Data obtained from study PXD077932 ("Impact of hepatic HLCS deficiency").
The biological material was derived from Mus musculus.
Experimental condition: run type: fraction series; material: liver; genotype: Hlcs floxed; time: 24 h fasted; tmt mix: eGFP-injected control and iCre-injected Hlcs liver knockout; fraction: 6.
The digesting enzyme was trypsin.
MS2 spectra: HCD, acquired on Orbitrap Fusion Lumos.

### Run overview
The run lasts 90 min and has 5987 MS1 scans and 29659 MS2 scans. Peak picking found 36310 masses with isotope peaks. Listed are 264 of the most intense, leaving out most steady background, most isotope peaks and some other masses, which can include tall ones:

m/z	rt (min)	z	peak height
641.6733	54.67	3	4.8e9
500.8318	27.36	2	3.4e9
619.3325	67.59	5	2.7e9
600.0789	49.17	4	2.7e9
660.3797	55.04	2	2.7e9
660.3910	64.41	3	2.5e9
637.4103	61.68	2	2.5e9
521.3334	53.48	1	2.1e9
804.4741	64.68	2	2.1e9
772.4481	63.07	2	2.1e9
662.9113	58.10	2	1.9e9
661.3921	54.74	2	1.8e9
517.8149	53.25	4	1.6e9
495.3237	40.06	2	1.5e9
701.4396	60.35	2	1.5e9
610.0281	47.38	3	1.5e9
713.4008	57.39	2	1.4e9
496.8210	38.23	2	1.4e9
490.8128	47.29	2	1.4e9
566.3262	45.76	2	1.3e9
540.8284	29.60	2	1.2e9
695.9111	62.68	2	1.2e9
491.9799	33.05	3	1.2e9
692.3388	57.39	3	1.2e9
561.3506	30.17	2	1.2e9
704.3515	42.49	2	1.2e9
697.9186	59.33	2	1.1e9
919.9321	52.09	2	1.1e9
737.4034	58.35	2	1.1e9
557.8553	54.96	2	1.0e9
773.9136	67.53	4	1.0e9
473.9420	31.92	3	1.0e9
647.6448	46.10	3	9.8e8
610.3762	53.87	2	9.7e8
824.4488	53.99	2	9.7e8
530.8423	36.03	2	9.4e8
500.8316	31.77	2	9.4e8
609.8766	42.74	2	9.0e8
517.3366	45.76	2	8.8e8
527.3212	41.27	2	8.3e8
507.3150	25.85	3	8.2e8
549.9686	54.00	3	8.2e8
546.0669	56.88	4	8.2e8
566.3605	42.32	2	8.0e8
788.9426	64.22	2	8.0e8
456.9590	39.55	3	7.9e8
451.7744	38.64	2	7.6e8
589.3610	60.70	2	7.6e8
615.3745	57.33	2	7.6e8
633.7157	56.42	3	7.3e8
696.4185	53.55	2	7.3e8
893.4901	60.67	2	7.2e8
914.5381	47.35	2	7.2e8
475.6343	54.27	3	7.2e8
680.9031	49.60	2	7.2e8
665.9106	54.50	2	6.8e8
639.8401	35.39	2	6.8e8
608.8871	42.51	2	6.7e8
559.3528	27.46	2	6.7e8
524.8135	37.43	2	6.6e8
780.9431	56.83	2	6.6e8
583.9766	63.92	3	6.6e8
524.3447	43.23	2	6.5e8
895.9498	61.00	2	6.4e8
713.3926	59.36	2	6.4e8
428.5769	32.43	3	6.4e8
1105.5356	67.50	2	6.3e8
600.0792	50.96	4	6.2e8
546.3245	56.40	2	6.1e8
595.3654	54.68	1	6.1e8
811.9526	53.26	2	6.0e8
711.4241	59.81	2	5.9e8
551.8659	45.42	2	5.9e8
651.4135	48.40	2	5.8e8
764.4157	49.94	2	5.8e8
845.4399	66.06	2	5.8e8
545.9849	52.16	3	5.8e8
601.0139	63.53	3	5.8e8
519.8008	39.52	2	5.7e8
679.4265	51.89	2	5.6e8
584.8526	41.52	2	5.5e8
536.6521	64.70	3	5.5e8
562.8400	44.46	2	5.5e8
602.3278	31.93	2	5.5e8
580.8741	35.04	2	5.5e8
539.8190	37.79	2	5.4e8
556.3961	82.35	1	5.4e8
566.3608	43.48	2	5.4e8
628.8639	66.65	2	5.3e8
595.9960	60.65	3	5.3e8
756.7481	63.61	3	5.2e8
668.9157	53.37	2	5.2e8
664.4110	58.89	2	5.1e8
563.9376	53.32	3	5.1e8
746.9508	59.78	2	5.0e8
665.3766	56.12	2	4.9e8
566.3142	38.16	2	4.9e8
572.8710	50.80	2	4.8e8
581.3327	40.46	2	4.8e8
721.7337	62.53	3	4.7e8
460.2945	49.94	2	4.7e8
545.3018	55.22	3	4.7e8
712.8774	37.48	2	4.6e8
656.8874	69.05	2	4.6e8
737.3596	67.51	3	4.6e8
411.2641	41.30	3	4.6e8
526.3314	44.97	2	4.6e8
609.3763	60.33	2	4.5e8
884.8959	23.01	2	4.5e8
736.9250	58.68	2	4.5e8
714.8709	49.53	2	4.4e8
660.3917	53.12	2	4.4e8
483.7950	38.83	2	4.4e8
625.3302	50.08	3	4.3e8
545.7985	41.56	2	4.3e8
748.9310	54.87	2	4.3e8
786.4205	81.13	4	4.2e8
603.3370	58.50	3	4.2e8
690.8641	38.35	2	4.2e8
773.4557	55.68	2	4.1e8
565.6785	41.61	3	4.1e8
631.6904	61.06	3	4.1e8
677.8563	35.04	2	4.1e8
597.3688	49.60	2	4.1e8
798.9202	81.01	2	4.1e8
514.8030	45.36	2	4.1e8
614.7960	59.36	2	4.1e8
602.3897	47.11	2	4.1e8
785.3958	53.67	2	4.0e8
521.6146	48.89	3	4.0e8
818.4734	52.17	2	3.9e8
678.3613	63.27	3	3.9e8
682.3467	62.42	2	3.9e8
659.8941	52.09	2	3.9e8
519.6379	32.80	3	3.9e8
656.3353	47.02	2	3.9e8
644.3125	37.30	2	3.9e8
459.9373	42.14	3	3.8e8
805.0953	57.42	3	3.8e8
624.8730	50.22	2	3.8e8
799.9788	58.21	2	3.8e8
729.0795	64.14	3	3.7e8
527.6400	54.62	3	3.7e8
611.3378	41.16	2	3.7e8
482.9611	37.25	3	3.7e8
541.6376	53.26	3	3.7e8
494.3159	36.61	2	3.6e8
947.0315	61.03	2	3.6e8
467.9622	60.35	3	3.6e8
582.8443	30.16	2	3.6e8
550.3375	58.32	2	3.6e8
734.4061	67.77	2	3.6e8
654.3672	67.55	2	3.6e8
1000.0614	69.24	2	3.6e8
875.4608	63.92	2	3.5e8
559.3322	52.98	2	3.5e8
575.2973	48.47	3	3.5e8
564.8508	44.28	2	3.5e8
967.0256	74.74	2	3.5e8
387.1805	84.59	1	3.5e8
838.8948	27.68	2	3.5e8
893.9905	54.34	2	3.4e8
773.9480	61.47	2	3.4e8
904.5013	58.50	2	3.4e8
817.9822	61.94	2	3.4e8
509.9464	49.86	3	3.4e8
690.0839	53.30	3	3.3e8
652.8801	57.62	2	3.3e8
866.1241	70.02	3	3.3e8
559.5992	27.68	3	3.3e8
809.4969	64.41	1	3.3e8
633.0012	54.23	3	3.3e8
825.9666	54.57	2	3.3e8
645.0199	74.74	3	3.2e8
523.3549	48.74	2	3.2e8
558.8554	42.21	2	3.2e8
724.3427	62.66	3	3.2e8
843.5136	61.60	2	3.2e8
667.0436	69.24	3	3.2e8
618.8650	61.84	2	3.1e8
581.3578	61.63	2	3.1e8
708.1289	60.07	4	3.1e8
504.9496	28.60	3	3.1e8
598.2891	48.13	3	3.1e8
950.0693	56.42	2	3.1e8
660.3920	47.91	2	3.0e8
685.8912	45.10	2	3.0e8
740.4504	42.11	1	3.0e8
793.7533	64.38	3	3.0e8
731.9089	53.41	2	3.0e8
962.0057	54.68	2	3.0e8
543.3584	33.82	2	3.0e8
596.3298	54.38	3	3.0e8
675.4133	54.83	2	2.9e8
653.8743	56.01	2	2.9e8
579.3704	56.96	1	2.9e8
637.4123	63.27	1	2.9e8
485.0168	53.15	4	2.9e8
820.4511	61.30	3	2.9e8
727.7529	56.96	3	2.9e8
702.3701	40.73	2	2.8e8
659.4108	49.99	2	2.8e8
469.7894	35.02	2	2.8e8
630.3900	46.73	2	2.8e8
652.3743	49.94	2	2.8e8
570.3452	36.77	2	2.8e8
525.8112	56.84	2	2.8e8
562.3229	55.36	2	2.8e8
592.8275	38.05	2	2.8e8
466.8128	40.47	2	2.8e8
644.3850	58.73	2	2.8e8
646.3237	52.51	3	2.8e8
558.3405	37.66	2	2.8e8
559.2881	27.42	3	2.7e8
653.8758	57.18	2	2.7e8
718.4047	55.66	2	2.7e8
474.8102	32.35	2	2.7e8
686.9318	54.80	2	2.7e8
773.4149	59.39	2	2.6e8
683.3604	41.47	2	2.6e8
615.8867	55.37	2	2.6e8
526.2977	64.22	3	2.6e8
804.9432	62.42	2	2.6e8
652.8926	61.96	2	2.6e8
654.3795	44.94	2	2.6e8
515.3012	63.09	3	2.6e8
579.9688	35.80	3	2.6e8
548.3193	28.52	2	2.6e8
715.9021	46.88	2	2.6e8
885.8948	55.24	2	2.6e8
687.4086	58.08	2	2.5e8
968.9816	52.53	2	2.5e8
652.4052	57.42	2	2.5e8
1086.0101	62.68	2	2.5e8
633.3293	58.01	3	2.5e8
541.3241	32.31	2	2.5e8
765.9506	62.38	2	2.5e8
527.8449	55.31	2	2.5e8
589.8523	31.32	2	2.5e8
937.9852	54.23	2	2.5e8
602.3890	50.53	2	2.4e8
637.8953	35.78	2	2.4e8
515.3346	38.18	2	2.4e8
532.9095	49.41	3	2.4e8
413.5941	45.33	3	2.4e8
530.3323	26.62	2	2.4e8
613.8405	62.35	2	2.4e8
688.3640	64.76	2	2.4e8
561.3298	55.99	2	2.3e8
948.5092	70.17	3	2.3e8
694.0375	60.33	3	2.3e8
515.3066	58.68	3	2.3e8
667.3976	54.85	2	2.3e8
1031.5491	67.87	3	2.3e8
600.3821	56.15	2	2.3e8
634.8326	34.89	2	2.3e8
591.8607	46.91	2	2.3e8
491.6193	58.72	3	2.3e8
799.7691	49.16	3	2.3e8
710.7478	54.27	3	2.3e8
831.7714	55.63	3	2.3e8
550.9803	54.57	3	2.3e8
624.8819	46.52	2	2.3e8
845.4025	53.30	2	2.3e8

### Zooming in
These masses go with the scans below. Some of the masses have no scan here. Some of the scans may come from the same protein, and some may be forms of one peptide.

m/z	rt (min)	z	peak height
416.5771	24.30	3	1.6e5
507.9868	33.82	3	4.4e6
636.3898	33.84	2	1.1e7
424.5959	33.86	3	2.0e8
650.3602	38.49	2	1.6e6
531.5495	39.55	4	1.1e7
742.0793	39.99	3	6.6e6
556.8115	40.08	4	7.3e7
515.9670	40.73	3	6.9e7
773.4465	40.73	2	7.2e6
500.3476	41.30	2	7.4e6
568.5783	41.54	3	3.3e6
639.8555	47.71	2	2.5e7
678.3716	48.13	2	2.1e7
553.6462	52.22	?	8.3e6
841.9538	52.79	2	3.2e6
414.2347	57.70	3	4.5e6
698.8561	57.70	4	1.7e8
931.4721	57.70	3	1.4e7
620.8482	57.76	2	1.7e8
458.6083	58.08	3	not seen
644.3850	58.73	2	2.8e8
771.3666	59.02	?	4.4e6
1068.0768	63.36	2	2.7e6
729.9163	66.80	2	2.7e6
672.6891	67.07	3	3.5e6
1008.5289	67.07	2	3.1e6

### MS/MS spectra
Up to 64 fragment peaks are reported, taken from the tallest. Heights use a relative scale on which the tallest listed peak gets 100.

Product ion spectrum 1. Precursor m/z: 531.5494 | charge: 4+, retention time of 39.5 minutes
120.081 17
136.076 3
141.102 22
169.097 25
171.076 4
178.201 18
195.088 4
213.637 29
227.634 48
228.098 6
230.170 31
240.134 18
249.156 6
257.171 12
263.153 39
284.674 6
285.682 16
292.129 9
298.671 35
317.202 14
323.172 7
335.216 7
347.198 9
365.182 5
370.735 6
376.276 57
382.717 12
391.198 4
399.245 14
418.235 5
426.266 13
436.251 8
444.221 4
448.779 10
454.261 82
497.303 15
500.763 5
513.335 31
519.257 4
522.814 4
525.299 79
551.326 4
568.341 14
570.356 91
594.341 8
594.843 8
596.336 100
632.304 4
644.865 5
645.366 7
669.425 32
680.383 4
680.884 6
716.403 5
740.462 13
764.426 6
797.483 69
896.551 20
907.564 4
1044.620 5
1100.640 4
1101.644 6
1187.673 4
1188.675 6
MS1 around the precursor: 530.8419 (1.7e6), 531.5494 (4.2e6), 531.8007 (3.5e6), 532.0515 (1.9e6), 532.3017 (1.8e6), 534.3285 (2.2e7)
Top hit: [TMT6plex]-SHAAPAATSGFVGAVGHK[TMT6plex] (confidence 99%)
Source protein: Peroxisomal multifunctional enzyme type 2 (Hsd17b4, P51660)
Matched peaks:
120.08 → F immonium
141.10 → AP-CO internal
169.10 → AP internal
195.09 → GH internal
227.63 → b2^2
230.17 → cleaved tag
240.13 → AAP internal
257.17 → y2^2
263.15 → b3^2
285.68 → y3^2
292.13 → SGF internal
298.67 → b4^2
317.20 → b1
335.22 → y4^2
347.20 → b5^2
370.74 → y5^2
376.28 → y1
382.72 → b6^2
391.20 → SGFV internal
399.25 → y6^2
418.24 → b7^2
426.27 → a2
436.25 → b2-H2O
448.78 → y7^2
454.26 → b2
497.30 → a3
513.34 → y2
525.30 → b3
568.34 → a4
570.36 → y3
594.34 → y10^2
594.84 → y10^2 isotope
596.34 → b4
644.87 → y11^2
645.37 → y11^2 isotope
669.43 → y4
680.38 → y12^2
680.88 → y12^2 isotope
740.46 → y5
764.43 → b6
797.48 → y6
896.55 → y7
1100.64 → y9
1187.67 → y10
1188.68 → y10 isotope

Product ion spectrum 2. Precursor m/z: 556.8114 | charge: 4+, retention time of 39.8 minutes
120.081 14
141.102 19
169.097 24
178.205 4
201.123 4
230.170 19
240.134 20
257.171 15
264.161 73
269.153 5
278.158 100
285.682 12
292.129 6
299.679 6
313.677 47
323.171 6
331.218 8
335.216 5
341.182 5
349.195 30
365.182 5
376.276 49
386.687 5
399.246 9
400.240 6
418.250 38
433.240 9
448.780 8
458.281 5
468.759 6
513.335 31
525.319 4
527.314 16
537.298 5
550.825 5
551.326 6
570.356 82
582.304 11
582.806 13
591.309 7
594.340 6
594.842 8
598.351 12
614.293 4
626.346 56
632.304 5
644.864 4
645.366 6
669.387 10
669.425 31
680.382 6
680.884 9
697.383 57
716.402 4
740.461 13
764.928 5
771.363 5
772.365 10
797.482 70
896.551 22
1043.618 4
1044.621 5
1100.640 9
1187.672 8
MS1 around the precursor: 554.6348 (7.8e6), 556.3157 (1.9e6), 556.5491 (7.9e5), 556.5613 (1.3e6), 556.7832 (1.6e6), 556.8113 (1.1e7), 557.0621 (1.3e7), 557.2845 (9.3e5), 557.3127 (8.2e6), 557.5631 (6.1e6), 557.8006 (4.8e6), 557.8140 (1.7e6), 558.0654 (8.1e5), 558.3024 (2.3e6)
Relative to scan 1, this peptide measures about 101.05 Da heavier. The peaks in common include scan 1's y6^2, y7, y7^2, y9, y10, y10^2, y11^2 and y12^2. Shifted by that mass, divided by the ion's charge: scan 1's b1 to 418.25 (b2 here), b2^2 to 278.16 (b3^2 here), b3 to 626.35 (b4 here), b3^2 to 313.68 (b4^2 here), b4 to 697.38 (b5 here).
Top hit: [TMT6plex]-TSHAAPAATSGFVGAVGHK[TMT6plex] (confidence 99%)
Source protein: Peroxisomal multifunctional enzyme type 2 (Hsd17b4, P51660)
Matched peaks:
120.08 → F immonium
141.10 → AP-CO internal
169.10 → AP internal
230.17 → cleaved tag
240.13 → AAP internal
257.17 → y2^2
269.15 → b3-H2O^2
278.16 → b3^2
285.68 → y3^2
292.13 → SGF internal
313.68 → b4^2
331.22 → b1
335.22 → y4^2
341.18 → PAAT internal
349.20 → b5^2
376.28 → y1
399.25 → y6^2
400.24 → b2-H2O
418.25 → b2
433.24 → b7^2
448.78 → y7^2
468.76 → b8^2
513.34 → y2
527.31 → a3
537.30 → b3-H2O
550.83 → y9^2
551.33 → y9^2 isotope
570.36 → y3
582.30 → b11-H2O^2
582.81 → b11-H2O^2 isotope
591.31 → b11^2
594.34 → y10^2
594.84 → y10^2 isotope
598.35 → a4
626.35 → b4
644.86 → y11^2
645.37 → y11^2 isotope
669.39 → a5
669.43 → y4
680.38 → y12^2
680.88 → y12^2 isotope
697.38 → b5
740.46 → y5
797.48 → y6
896.55 → y7
1043.62 → y8
1044.62 → y8 isotope
1100.64 → y9
1187.67 → y10

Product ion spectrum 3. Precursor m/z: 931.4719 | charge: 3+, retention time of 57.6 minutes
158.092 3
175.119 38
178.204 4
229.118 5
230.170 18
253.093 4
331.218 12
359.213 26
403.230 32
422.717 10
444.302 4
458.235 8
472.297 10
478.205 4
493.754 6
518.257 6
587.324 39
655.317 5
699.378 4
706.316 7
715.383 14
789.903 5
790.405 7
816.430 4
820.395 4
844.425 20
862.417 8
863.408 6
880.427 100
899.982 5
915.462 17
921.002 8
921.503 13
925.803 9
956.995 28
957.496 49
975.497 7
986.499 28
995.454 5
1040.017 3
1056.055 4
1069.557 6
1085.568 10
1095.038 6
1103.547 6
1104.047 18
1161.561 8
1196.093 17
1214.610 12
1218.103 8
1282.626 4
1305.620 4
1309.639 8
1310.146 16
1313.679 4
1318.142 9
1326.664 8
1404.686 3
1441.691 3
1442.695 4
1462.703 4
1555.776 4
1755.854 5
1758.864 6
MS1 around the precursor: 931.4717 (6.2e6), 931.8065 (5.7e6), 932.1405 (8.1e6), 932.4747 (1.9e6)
Top hit: [TMT6plex]-EIDQEAAVEVSQLRDPQHDLDR (confidence 99%)
Source protein: Cytochrome b-c1 complex subunit Rieske, mitochondrial (Uqcrfs1, Q9CR68)
Matched peaks:
158.09 → y1-NH3
175.12 → y1
229.12 → ID internal
230.17 → cleaved tag
253.09 → HD internal
331.22 → a1
359.21 → b1
403.23 → y3
444.30 → a2
472.30 → b2
478.21 → DPQH internal
518.26 → y4
587.32 → b3
655.32 → y5
706.32 → PQHDLD internal
715.38 → b4
789.90 → y13^2
790.41 → y13^2 isotope
816.43 → a5
844.43 → b5
862.42 → y7-H2O
863.41 → y7-NH3
880.43 → y7
915.46 → b6
925.80 → precursor-NH3^3
957.00 → b15^2
957.50 → b15^2 isotope
986.50 → b7
995.45 → y8
1069.56 → b17^2
1085.57 → b8
1095.04 → y19-NH3^2
1103.55 → y19^2
1214.61 → b9
1309.64 → b21^2
1310.15 → b21^2 isotope
1313.68 → b10
1462.70 → y12-NH3

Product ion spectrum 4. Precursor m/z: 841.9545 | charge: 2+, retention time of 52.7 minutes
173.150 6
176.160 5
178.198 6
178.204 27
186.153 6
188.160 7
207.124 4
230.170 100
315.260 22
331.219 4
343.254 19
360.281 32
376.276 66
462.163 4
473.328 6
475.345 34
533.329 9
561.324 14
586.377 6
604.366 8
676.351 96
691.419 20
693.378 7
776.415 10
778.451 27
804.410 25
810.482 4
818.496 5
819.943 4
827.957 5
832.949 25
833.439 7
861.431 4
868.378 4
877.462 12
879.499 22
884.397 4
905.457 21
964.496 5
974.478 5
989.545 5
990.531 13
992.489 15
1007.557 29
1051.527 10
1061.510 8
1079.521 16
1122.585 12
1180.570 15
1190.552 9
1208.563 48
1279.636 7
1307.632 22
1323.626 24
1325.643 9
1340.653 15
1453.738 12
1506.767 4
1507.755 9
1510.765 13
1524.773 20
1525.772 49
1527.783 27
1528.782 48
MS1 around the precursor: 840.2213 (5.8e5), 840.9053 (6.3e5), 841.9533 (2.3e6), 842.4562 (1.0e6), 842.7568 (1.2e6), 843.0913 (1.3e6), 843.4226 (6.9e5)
Top hit: [TMT6plex]-LW[Dioxidation]DQTSSEVK[TMT6plex] (confidence 90%)
Source protein: Retinol dehydrogenase 7 (Rdh7, O88451)
Matched peaks:
230.17 → cleaved tag
315.26 → a1
343.25 → b1
376.28 → y1
462.16 → W[Dioxidation]DQ internal
475.35 → y2
533.33 → a2
561.32 → b2
586.38 → y3-H2O
676.35 → b3
691.42 → y4
776.42 → a4
778.45 → y5
804.41 → b4
832.95 → precursor-H2O^2
833.44 → precursor-NH3^2
877.46 → a5
879.50 → y6
905.46 → b5
964.50 → a6
974.48 → b6-H2O
989.55 → y7-H2O
990.53 → y7-NH3
992.49 → b6
1007.56 → y7
1051.53 → a7
1061.51 → b7-H2O
1079.52 → b7
1122.59 → y8
1180.57 → a8
1190.55 → b8-H2O
1208.56 → b8
1279.64 → a9
1307.63 → b9
1323.63 → y9-NH3
1340.65 → y9

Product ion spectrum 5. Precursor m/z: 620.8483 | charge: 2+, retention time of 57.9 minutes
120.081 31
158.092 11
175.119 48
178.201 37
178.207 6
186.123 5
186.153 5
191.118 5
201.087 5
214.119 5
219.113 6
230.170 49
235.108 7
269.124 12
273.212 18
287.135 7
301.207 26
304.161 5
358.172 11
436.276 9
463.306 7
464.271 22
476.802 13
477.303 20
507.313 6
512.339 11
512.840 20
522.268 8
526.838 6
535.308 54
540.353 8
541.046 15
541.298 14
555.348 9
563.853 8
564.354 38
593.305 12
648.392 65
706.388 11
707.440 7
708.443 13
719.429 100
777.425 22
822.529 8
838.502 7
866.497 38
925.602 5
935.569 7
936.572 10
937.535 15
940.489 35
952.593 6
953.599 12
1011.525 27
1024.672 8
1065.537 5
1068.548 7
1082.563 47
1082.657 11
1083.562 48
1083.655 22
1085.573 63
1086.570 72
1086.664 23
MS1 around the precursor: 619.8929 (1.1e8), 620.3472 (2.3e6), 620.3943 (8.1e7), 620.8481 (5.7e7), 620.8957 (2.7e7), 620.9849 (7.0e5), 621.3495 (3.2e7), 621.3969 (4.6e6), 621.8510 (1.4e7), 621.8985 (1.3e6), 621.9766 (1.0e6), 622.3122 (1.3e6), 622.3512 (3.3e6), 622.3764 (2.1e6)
Top hit: [TMT6plex]-AYALAFAER (confidence 99%)
Source protein: Peroxisomal multifunctional enzyme type 2 (Hsd17b4, P51660)
Matched peaks:
120.08 → F immonium
158.09 → y1-NH3
175.12 → y1
191.12 → AF-CO internal
201.09 → AE internal
219.11 → AF internal
230.17 → cleaved tag
235.11 → YA internal
273.21 → a1
287.14 → y2-NH3
301.21 → b1
304.16 → y2
358.17 → y3-NH3
436.28 → a2
464.27 → b2
507.31 → a3
522.27 → y4
535.31 → b3
593.31 → y5
648.39 → b4
706.39 → y6
719.43 → b5
777.43 → y7
838.50 → a6
866.50 → b6
937.54 → b7
940.49 → y8

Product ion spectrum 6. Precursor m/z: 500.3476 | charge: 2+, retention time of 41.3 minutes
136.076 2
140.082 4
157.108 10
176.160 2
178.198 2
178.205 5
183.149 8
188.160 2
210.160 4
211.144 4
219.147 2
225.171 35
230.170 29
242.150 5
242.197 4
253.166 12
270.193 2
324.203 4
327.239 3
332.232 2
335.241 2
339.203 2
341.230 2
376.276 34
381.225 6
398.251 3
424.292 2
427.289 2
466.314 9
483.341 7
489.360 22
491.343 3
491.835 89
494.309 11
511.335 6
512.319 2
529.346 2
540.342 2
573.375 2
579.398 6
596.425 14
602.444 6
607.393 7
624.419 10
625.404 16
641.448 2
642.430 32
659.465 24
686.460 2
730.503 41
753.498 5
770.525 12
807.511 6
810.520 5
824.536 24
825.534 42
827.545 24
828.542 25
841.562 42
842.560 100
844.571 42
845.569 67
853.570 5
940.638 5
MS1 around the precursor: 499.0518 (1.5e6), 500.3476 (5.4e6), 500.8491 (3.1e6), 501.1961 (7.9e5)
Top hit: unidentified

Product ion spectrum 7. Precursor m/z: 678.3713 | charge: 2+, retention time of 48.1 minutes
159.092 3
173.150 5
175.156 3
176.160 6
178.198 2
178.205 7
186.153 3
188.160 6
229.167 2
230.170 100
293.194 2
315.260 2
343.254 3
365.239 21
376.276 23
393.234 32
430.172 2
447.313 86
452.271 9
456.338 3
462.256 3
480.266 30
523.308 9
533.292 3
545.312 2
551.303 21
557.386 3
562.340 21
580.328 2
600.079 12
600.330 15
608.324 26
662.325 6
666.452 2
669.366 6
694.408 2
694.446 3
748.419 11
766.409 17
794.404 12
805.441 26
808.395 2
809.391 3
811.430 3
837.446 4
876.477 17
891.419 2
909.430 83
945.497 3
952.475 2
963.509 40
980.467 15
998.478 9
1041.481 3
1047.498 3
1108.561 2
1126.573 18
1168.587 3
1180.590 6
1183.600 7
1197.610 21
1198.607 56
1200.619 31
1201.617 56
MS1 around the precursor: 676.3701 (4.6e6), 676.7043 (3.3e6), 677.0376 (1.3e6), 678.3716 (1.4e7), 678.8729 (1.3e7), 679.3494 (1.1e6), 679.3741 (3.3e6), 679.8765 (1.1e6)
Top hit: [TMT6plex]-YSAGWDAK[TMT6plex] (confidence 99%)
Source protein: Retinol dehydrogenase 7 (Rdh7, O88451) (or a close relative)
Matched peaks:
159.09 → W immonium
230.17 → cleaved tag
365.24 → a1
376.28 → y1
393.23 → b1
430.17 → AGWD internal
447.31 → y2
452.27 → a2
462.26 → b2-H2O
480.27 → b2
523.31 → a3
533.29 → b3-H2O
545.31 → y3-NH3
551.30 → b3
562.34 → y3
580.33 → a4
608.32 → b4
669.37 → precursor-H2O^2
748.42 → y4
766.41 → a5
794.40 → b5
805.44 → y5
876.48 → y6
891.42 → b6-H2O
909.43 → b6
945.50 → y7-H2O
952.48 → a7
963.51 → y7
980.47 → b7

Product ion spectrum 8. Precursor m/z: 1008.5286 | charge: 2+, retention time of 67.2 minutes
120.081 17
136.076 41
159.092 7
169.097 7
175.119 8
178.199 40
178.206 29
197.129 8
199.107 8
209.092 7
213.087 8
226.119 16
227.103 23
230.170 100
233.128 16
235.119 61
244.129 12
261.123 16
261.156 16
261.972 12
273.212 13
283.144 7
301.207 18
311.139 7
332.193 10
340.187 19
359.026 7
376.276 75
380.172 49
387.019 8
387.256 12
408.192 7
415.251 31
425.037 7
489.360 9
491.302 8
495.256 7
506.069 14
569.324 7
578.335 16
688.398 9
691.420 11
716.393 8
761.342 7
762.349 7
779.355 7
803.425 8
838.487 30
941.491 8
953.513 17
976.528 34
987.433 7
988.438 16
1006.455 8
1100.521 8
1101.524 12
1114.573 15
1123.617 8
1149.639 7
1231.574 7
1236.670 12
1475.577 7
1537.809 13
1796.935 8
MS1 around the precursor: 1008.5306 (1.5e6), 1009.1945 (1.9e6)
Top hit: [TMT6plex]-ANPGFSM[Oxidation]LDFLSDK[TMT6plex] (confidence 99%)
Source protein: Adipocyte plasma membrane-associated protein (Apmap, Q9D7N9)
Matched peaks:
120.08 → F immonium
230.17 → cleaved tag
273.21 → a1
301.21 → b1
376.28 → y1
387.26 → a2
415.25 → b2
491.30 → y2
569.32 → b4
578.34 → y3
688.40 → a5
691.42 → y4
716.39 → b5
803.43 → b6
838.49 → y5
953.51 → y6
976.53 → precursor-CH4SO^2
1114.57 → b9-CH4SO
1149.64 → y8-CH4SO
1236.67 → y9-CH4SO
1537.81 → y12-CH4SO

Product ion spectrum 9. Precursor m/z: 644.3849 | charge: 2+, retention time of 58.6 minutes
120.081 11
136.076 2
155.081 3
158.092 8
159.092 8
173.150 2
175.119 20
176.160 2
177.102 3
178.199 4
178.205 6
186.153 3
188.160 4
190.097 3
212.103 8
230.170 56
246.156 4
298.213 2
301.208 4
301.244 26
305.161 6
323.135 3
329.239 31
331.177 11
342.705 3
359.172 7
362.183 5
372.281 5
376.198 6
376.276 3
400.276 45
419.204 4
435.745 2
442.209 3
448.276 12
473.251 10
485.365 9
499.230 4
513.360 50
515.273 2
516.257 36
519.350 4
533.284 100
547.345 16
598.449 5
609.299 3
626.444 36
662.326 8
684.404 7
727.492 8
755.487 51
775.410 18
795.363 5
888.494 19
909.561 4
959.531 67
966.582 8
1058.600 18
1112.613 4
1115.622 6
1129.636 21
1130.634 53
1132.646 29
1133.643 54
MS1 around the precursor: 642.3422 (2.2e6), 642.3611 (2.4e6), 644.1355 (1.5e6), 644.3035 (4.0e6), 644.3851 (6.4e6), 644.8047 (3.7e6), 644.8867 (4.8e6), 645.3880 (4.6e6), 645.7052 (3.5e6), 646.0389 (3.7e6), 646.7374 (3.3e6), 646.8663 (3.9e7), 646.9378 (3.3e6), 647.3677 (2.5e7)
Top hit: [TMT6plex]-VAIIEPGGFR (confidence 99%)
Source protein: Retinol dehydrogenase 7 (Rdh7, O88451)
Matched peaks:
120.08 → F immonium
155.08 → PG internal
158.09 → y1-NH3
175.12 → y1
212.10 → PGG internal
230.17 → cleaved tag
298.21 → AII internal
301.24 → a1
305.16 → y2-NH3
329.24 → b1
359.17 → PGGF internal
362.18 → y3-NH3
372.28 → a2
400.28 → b2
419.20 → y4-NH3
435.75 → y8-H2O^2
485.37 → a3
513.36 → b3
516.26 → y5-NH3
533.28 → y5
598.45 → a4
626.44 → b4
662.33 → y6
727.49 → a5
755.49 → b5
775.41 → y7
888.49 → y8
909.56 → b7
959.53 → y9
966.58 → b8

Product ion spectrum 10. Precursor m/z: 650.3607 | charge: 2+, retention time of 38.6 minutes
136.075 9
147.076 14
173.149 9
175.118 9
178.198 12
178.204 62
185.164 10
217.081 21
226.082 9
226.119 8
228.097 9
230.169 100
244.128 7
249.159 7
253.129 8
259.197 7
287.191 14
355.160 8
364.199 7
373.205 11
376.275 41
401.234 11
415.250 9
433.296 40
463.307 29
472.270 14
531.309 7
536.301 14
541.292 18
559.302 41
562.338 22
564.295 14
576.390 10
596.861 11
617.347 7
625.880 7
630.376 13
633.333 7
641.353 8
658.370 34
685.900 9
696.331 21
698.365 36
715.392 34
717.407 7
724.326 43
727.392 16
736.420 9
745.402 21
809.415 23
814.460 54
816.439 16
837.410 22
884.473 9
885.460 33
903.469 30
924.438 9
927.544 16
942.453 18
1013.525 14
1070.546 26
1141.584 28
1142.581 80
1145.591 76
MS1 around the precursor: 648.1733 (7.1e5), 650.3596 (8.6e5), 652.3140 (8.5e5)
Top hit: [TMT6plex]-GGGYC[Carbamidomethyl]ISK[TMT6plex] (confidence 99%)
Source protein: Retinol dehydrogenase 7 (Rdh7, O88451) (or a close relative)
Matched peaks:
136.08 → Y immonium
230.17 → cleaved tag
259.20 → a1
287.19 → b1
376.28 → y1
401.23 → b3
463.31 → y2
536.30 → a4
564.30 → b4
576.39 → y3
641.35 → precursor-H2O^2
696.33 → a5
724.33 → b5
736.42 → y4
809.42 → a6
837.41 → b6
924.44 → b7
1013.53 → y7

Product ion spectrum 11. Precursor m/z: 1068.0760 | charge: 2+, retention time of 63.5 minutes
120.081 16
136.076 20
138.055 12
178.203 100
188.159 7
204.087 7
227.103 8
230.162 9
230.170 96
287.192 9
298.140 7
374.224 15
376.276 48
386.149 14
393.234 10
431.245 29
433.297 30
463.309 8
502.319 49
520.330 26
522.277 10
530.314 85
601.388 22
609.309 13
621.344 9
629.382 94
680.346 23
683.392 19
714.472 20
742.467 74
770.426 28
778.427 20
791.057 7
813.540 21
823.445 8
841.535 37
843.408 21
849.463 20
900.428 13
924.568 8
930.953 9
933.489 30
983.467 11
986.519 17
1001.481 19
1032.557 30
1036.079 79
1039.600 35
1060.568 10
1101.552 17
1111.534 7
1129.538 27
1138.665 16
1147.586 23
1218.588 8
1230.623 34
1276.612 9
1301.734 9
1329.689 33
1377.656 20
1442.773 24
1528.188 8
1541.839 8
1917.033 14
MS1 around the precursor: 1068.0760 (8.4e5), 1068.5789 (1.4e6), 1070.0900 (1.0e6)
Top hit: [TMT6plex]-GSGVVIVM[Oxidation]DVYSYSGK[TMT6plex] (confidence 99%)
Source protein: Peroxisomal multifunctional enzyme type 2 (Hsd17b4, P51660)
Matched peaks:
136.08 → Y immonium
230.17 → cleaved tag
287.19 → b1
374.22 → b2
376.28 → y1
431.25 → b3
433.30 → y2
502.32 → y3-H2O
520.33 → y3
530.31 → b4
601.39 → a5
629.38 → b5
683.39 → y4
714.47 → a6
742.47 → b6
770.43 → y5
813.54 → a7
841.54 → b7
924.57 → b8-CH4SO
933.49 → y6
1032.56 → y7
1036.08 → precursor-CH4SO^2
1039.60 → b9-CH4SO
1138.67 → b10-CH4SO
1147.59 → y8
1230.62 → y9-CH4SO
1276.61 → y9-H2O
1301.73 → b11-CH4SO
1329.69 → y10-CH4SO
1442.77 → y11-CH4SO
1541.84 → y12-CH4SO
Likely co-fragmented peptide: [TMT6plex]-YESAYGTQFTPC[Carbamidomethyl]QLLLDHANNSSK[TMT6plex] (3+, m/z 1068.20): y2 463.31, b2 522.28, b3 609.31, b4 680.35, y5 778.43, b5 843.41, y6 849.46, b6 900.43, y7 986.52, b7 1001.48, y8 1101.55, b8 1129.54, b10 1377.66

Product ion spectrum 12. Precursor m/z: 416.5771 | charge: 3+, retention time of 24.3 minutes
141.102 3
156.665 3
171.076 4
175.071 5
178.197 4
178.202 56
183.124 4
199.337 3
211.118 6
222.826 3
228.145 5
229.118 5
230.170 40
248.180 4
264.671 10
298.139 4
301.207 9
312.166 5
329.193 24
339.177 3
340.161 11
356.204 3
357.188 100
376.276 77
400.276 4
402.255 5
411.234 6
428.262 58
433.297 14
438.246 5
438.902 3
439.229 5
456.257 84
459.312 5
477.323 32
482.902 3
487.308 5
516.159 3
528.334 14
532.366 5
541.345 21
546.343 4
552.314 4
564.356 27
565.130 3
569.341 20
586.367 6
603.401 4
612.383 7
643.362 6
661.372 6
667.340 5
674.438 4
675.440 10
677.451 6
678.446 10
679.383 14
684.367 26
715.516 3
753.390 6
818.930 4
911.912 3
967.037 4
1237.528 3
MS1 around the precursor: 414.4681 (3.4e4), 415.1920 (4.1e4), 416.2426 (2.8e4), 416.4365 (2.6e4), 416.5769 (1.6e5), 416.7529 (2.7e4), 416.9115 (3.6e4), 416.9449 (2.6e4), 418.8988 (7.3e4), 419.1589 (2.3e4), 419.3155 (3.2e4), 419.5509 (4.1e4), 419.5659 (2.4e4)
Top hit: RAEVLDSTK[TMT6plex] (confidence 99%)
Source protein: Cytochrome b-c1 complex subunit Rieske, mitochondrial (Uqcrfs1, Q9CR68)
Matched peaks:
211.12 → b2-NH3
228.15 → b2
229.12 → EV internal
230.17 → cleaved tag
329.19 → a3
339.18 → b3-H2O
340.16 → b3-NH3
357.19 → b3
376.28 → y1
428.26 → a4
438.25 → b4-H2O
439.23 → b4-NH3
456.26 → b4
459.31 → y2-H2O
477.32 → y2
541.35 → a5
546.34 → y3-H2O
552.31 → b5-NH3
564.36 → y3
569.34 → b5
661.37 → y4-H2O
667.34 → b6-NH3
679.38 → y4
684.37 → b6
753.39 → b7-H2O

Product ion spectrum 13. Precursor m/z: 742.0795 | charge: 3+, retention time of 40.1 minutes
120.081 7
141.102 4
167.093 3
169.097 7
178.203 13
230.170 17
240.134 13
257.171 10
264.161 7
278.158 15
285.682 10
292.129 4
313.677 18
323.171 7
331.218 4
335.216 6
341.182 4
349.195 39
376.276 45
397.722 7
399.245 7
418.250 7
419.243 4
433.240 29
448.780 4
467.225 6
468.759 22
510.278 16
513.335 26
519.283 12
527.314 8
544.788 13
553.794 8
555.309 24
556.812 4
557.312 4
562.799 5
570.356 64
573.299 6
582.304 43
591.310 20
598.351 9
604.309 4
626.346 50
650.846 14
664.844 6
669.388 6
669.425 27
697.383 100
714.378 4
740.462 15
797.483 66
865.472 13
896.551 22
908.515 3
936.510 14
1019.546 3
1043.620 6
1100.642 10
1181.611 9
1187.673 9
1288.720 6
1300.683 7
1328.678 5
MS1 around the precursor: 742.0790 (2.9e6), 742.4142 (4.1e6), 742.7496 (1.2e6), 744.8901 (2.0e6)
The same neutral mass as scan 2, in a different charge state and at about the same time. The peaks in common include that scan's y5, y6, y6^2, y7, y7^2, y8, y9 and y10.
Top hit: [TMT6plex]-TSHAAPAATSGFVGAVGHK[TMT6plex] (confidence 99%)
Source protein: Peroxisomal multifunctional enzyme type 2 (Hsd17b4, P51660)
Matched peaks:
120.08 → F immonium
141.10 → AP-CO internal
169.10 → AP internal
230.17 → cleaved tag
240.13 → AAP internal
257.17 → y2^2
278.16 → b3^2
285.68 → y3^2
292.13 → SGF internal
313.68 → b4^2
331.22 → b1
335.22 → y4^2
341.18 → PAAT internal
349.20 → b5^2
376.28 → y1
397.72 → b6^2
399.25 → y6^2
418.25 → b2
433.24 → b7^2
448.78 → y7^2
468.76 → b8^2
510.28 → b9-H2O^2
513.34 → y2
519.28 → b9^2
527.31 → a3
553.79 → b10-H2O^2
555.31 → b3
557.31 → y16^3
562.80 → b10^2
570.36 → y3
582.30 → b11-H2O^2
591.31 → b11^2
598.35 → a4
626.35 → b4
664.84 → b12^2
669.39 → a5
669.43 → y4
697.38 → b5
714.38 → b13^2
740.46 → y5
797.48 → y6
865.47 → b7
896.55 → y7
908.52 → a8
936.51 → b8
1019.55 → b9-H2O
1043.62 → y8
1100.64 → y9
1181.61 → b11
1187.67 → y10
1288.72 → y11
1300.68 → a12
1328.68 → b12

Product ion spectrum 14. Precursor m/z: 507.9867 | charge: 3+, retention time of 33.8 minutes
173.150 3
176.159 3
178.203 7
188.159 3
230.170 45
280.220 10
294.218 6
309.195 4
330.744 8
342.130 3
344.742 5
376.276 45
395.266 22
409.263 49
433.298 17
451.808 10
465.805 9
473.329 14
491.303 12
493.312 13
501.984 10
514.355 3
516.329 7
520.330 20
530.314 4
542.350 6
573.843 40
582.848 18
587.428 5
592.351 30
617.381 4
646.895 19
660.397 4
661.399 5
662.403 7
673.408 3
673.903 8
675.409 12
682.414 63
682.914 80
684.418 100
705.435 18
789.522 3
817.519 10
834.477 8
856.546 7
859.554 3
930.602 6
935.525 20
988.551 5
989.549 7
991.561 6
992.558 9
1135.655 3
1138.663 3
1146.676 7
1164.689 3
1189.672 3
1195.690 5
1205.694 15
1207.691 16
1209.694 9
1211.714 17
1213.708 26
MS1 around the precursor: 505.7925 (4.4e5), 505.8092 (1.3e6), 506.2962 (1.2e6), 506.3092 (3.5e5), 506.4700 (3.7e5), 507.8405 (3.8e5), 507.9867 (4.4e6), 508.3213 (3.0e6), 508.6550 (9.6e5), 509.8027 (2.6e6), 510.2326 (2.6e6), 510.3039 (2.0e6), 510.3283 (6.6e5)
Top hit: [TMT6plex]-K[TMT6plex]TEITDK[TMT6plex] (confidence 99%)
Source protein: RuvB-like 1 (Ruvbl1, P60122)
Matched peaks:
230.17 → cleaved tag
294.22 → b1^2
344.74 → b2^2
376.28 → y1
409.26 → b3^2
465.81 → b4^2
491.30 → y2
501.98 → precursor-H2O^3
516.33 → b5^2
573.84 → b6^2
587.43 → b1
592.35 → y3
705.44 → y4
789.52 → a3
817.52 → b3
834.48 → y5
930.60 → b4
935.53 → y6
1146.68 → b6

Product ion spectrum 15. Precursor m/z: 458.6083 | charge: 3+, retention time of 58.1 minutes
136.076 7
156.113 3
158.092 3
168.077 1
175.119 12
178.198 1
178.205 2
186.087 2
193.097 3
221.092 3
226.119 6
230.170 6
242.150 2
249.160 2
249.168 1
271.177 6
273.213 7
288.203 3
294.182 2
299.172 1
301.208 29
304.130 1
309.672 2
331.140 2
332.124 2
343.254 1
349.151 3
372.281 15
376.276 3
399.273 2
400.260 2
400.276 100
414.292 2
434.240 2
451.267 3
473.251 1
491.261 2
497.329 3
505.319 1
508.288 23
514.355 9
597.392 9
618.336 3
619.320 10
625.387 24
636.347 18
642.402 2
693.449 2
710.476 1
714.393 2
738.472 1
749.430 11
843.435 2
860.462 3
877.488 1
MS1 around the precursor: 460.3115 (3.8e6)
Top hit: [TMT6plex]-AVPQLQGYLR (confidence 99%)
Source protein: Large ribosomal subunit protein eL6 (Rpl6, P47911)
Matched peaks:
136.08 → Y immonium
158.09 → y1-NH3
175.12 → y1
186.09 → QG internal
193.10 → GY-CO internal
221.09 → GY internal
226.12 → PQ internal
230.17 → cleaved tag
242.15 → QL internal
271.18 → y2-NH3
273.21 → a1
288.20 → y2
299.17 → LQG internal
301.21 → b1
349.15 → QGY internal
372.28 → a2
400.28 → b2
434.24 → y3-NH3
451.27 → y3
491.26 → y4-NH3
497.33 → b3
508.29 → y4
597.39 → a4
619.32 → y5-NH3
625.39 → b4
636.35 → y5
710.48 → a5
738.47 → b5
749.43 → y6
860.46 → y7-NH3
877.49 → y7

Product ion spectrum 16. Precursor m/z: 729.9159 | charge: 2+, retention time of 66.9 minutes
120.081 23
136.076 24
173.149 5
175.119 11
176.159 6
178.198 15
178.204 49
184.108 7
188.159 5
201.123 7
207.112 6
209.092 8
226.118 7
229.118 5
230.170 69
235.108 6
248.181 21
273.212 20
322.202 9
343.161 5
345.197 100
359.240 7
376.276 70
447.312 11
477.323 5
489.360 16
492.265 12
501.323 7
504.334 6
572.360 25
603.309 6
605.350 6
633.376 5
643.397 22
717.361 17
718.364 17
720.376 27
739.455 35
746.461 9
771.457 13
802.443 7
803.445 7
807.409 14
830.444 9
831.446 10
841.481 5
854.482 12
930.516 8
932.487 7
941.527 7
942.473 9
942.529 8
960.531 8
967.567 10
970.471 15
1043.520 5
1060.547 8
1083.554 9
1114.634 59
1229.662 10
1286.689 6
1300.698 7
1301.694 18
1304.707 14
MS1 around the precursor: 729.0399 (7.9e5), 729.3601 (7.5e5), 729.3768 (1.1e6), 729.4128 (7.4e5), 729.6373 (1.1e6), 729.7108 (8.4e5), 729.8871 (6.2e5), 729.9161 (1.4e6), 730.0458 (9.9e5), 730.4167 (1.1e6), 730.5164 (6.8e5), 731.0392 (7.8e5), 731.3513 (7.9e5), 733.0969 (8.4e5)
Top hit: [TMT6plex]-N[Deamidated]FLDSYIK[TMT6plex] (confidence 99%)
Source protein: Retinol dehydrogenase 7 (Rdh7, O88451)
Matched peaks:
120.08 → F immonium
136.08 → Y immonium
201.12 → LD-CO internal
229.12 → LD internal
230.17 → cleaved tag
345.20 → b1
376.28 → y1
489.36 → y2
492.27 → b2
605.35 → b3
720.38 → b4
739.46 → y4
807.41 → b5
854.48 → y5
942.47 → a6
967.57 → y6
970.47 → b6
1083.55 → b7
1114.63 → y7

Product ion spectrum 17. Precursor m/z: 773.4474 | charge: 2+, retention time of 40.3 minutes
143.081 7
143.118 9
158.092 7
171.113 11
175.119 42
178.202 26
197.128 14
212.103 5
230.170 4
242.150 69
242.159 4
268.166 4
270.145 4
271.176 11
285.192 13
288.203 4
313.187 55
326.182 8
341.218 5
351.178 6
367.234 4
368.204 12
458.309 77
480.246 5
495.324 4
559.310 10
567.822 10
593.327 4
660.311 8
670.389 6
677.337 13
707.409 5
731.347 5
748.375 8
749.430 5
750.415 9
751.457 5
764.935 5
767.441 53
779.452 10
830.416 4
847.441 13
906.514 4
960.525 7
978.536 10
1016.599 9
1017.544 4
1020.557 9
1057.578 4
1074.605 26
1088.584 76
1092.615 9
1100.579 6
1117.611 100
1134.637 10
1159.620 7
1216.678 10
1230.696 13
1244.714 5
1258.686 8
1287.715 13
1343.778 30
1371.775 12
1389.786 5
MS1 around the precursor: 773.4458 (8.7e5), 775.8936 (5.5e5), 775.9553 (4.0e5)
Top hit: AAVAVPNRPPDAVLR (confidence 99%)
Source protein: Peroxisomal multifunctional enzyme type 2 (Hsd17b4, P51660)
Matched peaks:
143.08 → b2
143.12 → AV-CO internal
158.09 → y1-NH3
171.11 → AV internal
175.12 → y1
197.13 → VP internal
212.10 → PN internal
242.15 → b3
268.17 → AVP internal
271.18 → y2-NH3
285.19 → a4
288.20 → y2
313.19 → b4
341.22 → AVAV internal
367.23 → VAVP internal
368.20 → PNR internal
458.31 → y4
480.25 → PPDAV internal
559.31 → y10-NH3^2
567.82 → y10^2
593.33 → PPDAVL internal
670.39 → y6
677.34 → PNRPPD internal
749.43 → y7-H2O
750.42 → y7-NH3
751.46 → a8
764.94 → precursor-NH3^2
767.44 → y7
779.45 → b8
906.51 → y8-NH3
1020.56 → y9-NH3
1088.58 → b11
1117.61 → y10-NH3
1134.64 → y10
1159.62 → b12
1216.68 → y11-NH3
1230.70 → a13
1258.69 → b13
1287.72 → y12-NH3
1343.78 → a14
1371.78 → b14

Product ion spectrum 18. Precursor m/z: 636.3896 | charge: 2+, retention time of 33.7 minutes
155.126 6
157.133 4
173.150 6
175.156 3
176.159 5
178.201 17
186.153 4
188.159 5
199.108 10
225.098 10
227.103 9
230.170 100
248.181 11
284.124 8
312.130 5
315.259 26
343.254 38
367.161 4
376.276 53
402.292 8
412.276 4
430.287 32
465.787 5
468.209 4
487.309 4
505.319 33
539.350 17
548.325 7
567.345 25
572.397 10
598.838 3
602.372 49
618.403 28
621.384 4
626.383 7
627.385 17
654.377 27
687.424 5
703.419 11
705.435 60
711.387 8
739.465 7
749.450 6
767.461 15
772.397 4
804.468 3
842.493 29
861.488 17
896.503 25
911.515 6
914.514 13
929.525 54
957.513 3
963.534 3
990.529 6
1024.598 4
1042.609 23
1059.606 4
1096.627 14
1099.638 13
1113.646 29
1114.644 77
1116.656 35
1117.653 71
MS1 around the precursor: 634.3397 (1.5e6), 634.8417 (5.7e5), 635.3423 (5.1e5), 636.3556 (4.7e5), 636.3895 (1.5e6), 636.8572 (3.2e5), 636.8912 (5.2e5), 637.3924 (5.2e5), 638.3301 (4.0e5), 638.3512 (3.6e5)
Top hit: [TMT6plex]-LSHSIEK[TMT6plex] (confidence 99%)
Source protein: Retinol dehydrogenase 7 (Rdh7, O88451)
Matched peaks:
225.10 → SH internal
230.17 → cleaved tag
312.13 → SHS internal
315.26 → a1
343.25 → b1
376.28 → y1
402.29 → a2
412.28 → b2-H2O
430.29 → b2
487.31 → y2-H2O
505.32 → y2
539.35 → a3
567.35 → b3
618.40 → y3
626.38 → a4
627.39 → precursor-H2O^2
654.38 → b4
687.42 → y4-H2O
705.44 → y4
739.47 → a5
749.45 → b5-H2O
767.46 → b5
842.49 → y5
896.50 → b6
911.52 → y6-H2O
929.53 → y6

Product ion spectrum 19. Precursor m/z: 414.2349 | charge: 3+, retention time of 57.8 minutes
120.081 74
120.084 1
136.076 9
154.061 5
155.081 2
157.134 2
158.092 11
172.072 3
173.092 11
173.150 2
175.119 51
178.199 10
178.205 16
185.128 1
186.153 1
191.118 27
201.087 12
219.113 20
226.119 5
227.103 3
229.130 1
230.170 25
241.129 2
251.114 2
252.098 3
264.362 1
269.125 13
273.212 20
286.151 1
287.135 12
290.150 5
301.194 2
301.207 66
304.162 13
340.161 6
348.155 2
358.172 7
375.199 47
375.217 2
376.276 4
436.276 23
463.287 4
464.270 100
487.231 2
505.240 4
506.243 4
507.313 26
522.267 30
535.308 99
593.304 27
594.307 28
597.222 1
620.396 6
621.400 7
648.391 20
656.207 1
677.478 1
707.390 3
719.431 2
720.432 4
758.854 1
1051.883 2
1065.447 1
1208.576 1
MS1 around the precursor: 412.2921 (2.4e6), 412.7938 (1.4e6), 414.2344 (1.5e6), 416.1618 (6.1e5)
Same neutral mass as scan 5, at another charge and at about the same time. The peaks in common include scan 5's b2, b3, b4, b5, y1, y2, y4 and y5.
Top hit: [TMT6plex]-AYALAFAER (confidence 99%)
Source protein: Peroxisomal multifunctional enzyme type 2 (Hsd17b4, P51660)
Matched peaks:
120.08 → F immonium
136.08 → Y immonium
157.13 → AL-CO internal
158.09 → y1-NH3
173.09 → AE-CO internal
175.12 → y1
185.13 → AL internal
191.12 → AF-CO internal
201.09 → AE internal
219.11 → AF internal
230.17 → cleaved tag
273.21 → a1
286.15 → y2-H2O
287.14 → y2-NH3
290.15 → AFA internal
301.21 → b1
304.16 → y2
348.16 → FAE internal
358.17 → y3-NH3
375.20 → y3
436.28 → a2
464.27 → b2
505.24 → y4-NH3
507.31 → a3
522.27 → y4
535.31 → b3
593.30 → y5
620.40 → a4
648.39 → b4
719.43 → b5

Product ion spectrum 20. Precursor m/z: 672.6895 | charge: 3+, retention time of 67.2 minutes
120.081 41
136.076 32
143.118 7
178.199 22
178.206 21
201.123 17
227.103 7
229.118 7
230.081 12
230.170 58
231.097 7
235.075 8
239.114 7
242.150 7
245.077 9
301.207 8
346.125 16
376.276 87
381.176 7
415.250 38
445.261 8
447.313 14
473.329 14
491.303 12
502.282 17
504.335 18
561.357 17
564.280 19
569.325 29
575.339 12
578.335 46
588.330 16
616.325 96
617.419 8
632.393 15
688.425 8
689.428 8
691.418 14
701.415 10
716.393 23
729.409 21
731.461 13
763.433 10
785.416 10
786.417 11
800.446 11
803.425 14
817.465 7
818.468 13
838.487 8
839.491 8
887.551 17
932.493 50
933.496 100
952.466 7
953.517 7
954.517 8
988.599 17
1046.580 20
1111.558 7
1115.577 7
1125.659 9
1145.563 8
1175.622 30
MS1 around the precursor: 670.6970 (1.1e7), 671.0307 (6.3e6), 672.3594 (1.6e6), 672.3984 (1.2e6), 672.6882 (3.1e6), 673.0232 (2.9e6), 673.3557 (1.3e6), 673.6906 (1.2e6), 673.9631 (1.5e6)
Same neutral mass as scan 8, at another charge and at about the same time. The peaks in common include scan 8's b5, b6, y1, y2, y3, y4, y5 and y6.
Top hit: [TMT6plex]-ANPGFSM[Oxidation]LDFLSDK[TMT6plex] (confidence 99%)
Source protein: Adipocyte plasma membrane-associated protein (Apmap, Q9D7N9)
Matched peaks:
120.08 → F immonium
230.17 → cleaved tag
301.21 → b1
376.28 → y1
415.25 → b2
491.30 → y2
569.33 → b4
578.34 → y3
691.42 → y4
716.39 → b5
785.42 → b6-H2O
803.43 → b6
838.49 → y5
839.49 → y5 isotope
953.52 → y6

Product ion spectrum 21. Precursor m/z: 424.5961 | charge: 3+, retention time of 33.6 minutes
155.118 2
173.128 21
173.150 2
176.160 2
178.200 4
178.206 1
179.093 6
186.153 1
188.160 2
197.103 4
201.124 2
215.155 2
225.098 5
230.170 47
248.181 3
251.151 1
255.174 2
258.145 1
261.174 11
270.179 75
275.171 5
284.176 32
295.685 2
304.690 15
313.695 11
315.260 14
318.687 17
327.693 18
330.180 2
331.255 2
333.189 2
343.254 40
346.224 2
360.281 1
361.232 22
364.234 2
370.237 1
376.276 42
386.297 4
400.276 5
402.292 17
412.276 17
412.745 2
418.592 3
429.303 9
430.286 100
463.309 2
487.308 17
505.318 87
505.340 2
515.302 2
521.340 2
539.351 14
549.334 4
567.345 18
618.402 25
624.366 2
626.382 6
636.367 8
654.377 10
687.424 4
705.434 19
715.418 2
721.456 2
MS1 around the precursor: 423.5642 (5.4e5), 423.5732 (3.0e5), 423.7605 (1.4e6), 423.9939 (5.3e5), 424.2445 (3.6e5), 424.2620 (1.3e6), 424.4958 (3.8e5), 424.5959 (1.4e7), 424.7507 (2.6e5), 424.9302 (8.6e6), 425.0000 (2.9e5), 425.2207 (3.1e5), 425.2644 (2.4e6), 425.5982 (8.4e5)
Same neutral mass as scan 18, in a different charge state and at about the same time. Recurring here: scan 18's b1, b2, b3, b4, y1, y2, y3 and y4.
Top hit: [TMT6plex]-LSHSIEK[TMT6plex] (confidence 99%)
Source protein: Retinol dehydrogenase 7 (Rdh7, O88451)
Matched peaks:
173.13 → SI-CO internal
197.10 → SH-CO internal
201.12 → SI internal
225.10 → SH internal
230.17 → cleaved tag
275.17 → b3-H2O^2
284.18 → b3^2
315.26 → a1
318.69 → b4-H2O^2
327.69 → b4^2
343.25 → b1
376.28 → y1
402.29 → a2
412.28 → b2-H2O
412.75 → y5-H2O^2
418.59 → precursor-H2O^3
430.29 → b2
487.31 → y2-H2O
505.32 → y2
539.35 → a3
549.33 → b3-H2O
567.35 → b3
618.40 → y3
626.38 → a4
636.37 → b4-H2O
654.38 → b4
687.42 → y4-H2O
705.43 → y4

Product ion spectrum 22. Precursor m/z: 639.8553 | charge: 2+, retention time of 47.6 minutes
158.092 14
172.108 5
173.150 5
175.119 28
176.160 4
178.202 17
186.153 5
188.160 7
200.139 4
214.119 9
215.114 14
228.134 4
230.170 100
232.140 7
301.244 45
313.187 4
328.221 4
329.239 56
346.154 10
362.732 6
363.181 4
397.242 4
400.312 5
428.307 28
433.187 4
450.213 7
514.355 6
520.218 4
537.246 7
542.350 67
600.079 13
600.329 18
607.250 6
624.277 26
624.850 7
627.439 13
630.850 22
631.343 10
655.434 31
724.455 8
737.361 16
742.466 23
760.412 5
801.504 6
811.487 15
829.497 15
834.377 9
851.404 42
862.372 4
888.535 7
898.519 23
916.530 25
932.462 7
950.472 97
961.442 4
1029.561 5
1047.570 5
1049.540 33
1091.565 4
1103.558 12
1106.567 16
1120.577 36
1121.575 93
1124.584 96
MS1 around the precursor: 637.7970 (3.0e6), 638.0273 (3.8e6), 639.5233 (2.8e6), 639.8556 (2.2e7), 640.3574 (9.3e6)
Top hit: [TMT6plex]-VVNISSSMGR (confidence 99%)
Source protein: Retinol dehydrogenase 7 (Rdh7, O88451)
Matched peaks:
158.09 → y1-NH3
175.12 → y1
200.14 → NI-CO internal
214.12 → VN internal
215.11 → y2-NH3
228.13 → NI internal
230.17 → cleaved tag
232.14 → y2
301.24 → a1
329.24 → b1
346.15 → y3-NH3
363.18 → y3
400.31 → a2
428.31 → b2
433.19 → y4-NH3
450.21 → y4
514.36 → a3
520.22 → y5-NH3
537.25 → y5
542.35 → b3
607.25 → y6-NH3
624.28 → y6
627.44 → a4
630.85 → precursor-H2O^2
631.34 → precursor-NH3^2
655.43 → b4
724.46 → b5-H2O
737.36 → y7
742.47 → b5
801.50 → a6
811.49 → b6-H2O
829.50 → b6
834.38 → y8-NH3
851.40 → y8
888.54 → a7
898.52 → b7-H2O
916.53 → b7
932.46 → y9-H2O
950.47 → y9
1029.56 → b8-H2O
1047.57 → b8

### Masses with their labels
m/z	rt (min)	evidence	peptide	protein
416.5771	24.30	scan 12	RAEVLDSTK[TMT6plex]	Uqcrfs1
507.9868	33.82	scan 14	[TMT6plex]-K[TMT6plex]TEITDK[TMT6plex]	Ruvbl1
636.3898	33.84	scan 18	[TMT6plex]-LSHSIEK[TMT6plex]	Rdh7
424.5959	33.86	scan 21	[TMT6plex]-LSHSIEK[TMT6plex]	Rdh7
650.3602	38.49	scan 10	[TMT6plex]-GGGYC[Carbamidomethyl]ISK[TMT6plex]	Rdh7 (or a close relative)
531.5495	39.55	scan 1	[TMT6plex]-SHAAPAATSGFVGAVGHK[TMT6plex]	Hsd17b4
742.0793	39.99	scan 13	[TMT6plex]-TSHAAPAATSGFVGAVGHK[TMT6plex]	Hsd17b4
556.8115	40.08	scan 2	[TMT6plex]-TSHAAPAATSGFVGAVGHK[TMT6plex]	Hsd17b4
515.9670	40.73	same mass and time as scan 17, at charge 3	AAVAVPNRPPDAVLR	Hsd17b4
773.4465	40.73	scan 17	AAVAVPNRPPDAVLR	Hsd17b4
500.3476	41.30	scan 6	no label	-
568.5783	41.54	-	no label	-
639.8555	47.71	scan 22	[TMT6plex]-VVNISSSMGR	Rdh7
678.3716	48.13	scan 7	[TMT6plex]-YSAGWDAK[TMT6plex]	Rdh7 (or a close relative)
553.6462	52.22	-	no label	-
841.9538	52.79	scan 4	[TMT6plex]-LW[Dioxidation]DQTSSEVK[TMT6plex]	Rdh7
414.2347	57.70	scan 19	[TMT6plex]-AYALAFAER	Hsd17b4
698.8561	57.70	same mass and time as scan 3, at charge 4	[TMT6plex]-EIDQEAAVEVSQLRDPQHDLDR	Uqcrfs1
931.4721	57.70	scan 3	[TMT6plex]-EIDQEAAVEVSQLRDPQHDLDR	Uqcrfs1
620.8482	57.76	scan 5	[TMT6plex]-AYALAFAER	Hsd17b4
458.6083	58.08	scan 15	[TMT6plex]-AVPQLQGYLR	Rpl6
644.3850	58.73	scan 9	[TMT6plex]-VAIIEPGGFR	Rdh7
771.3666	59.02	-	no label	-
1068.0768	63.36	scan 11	[TMT6plex]-GSGVVIVM[Oxidation]DVYSYSGK[TMT6plex]	Hsd17b4
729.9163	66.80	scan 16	[TMT6plex]-N[Deamidated]FLDSYIK[TMT6plex]	Rdh7
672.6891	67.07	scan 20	[TMT6plex]-ANPGFSM[Oxidation]LDFLSDK[TMT6plex]	Apmap
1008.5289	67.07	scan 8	[TMT6plex]-ANPGFSM[Oxidation]LDFLSDK[TMT6plex]	Apmap

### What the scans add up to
- Scans 1, 2, 5, 11, 13, 17 and 19: 5 peptides of Peroxisomal multifunctional enzyme type 2 (Hsd17b4, P51660). These scans cover residues 24-32, 312-330, 435-450 and 479-493 of its 735 residues.
- Scans 3 and 12: 2 peptides of Cytochrome b-c1 complex subunit Rieske, mitochondrial (Uqcrfs1, Q9CR68). These scans cover residues 93-101 and 183-204 of its 274 residues.
- Scans 4, 7, 9, 10, 16, 18, 21 and 22: 7 peptides of Retinol dehydrogenase 7 (Rdh7, O88451). These scans cover residues 158-167, 172-179, 200-209, 218-234, 240-247 and 280-287 of its 316 residues. 2 of the peptides could also come from a close relative.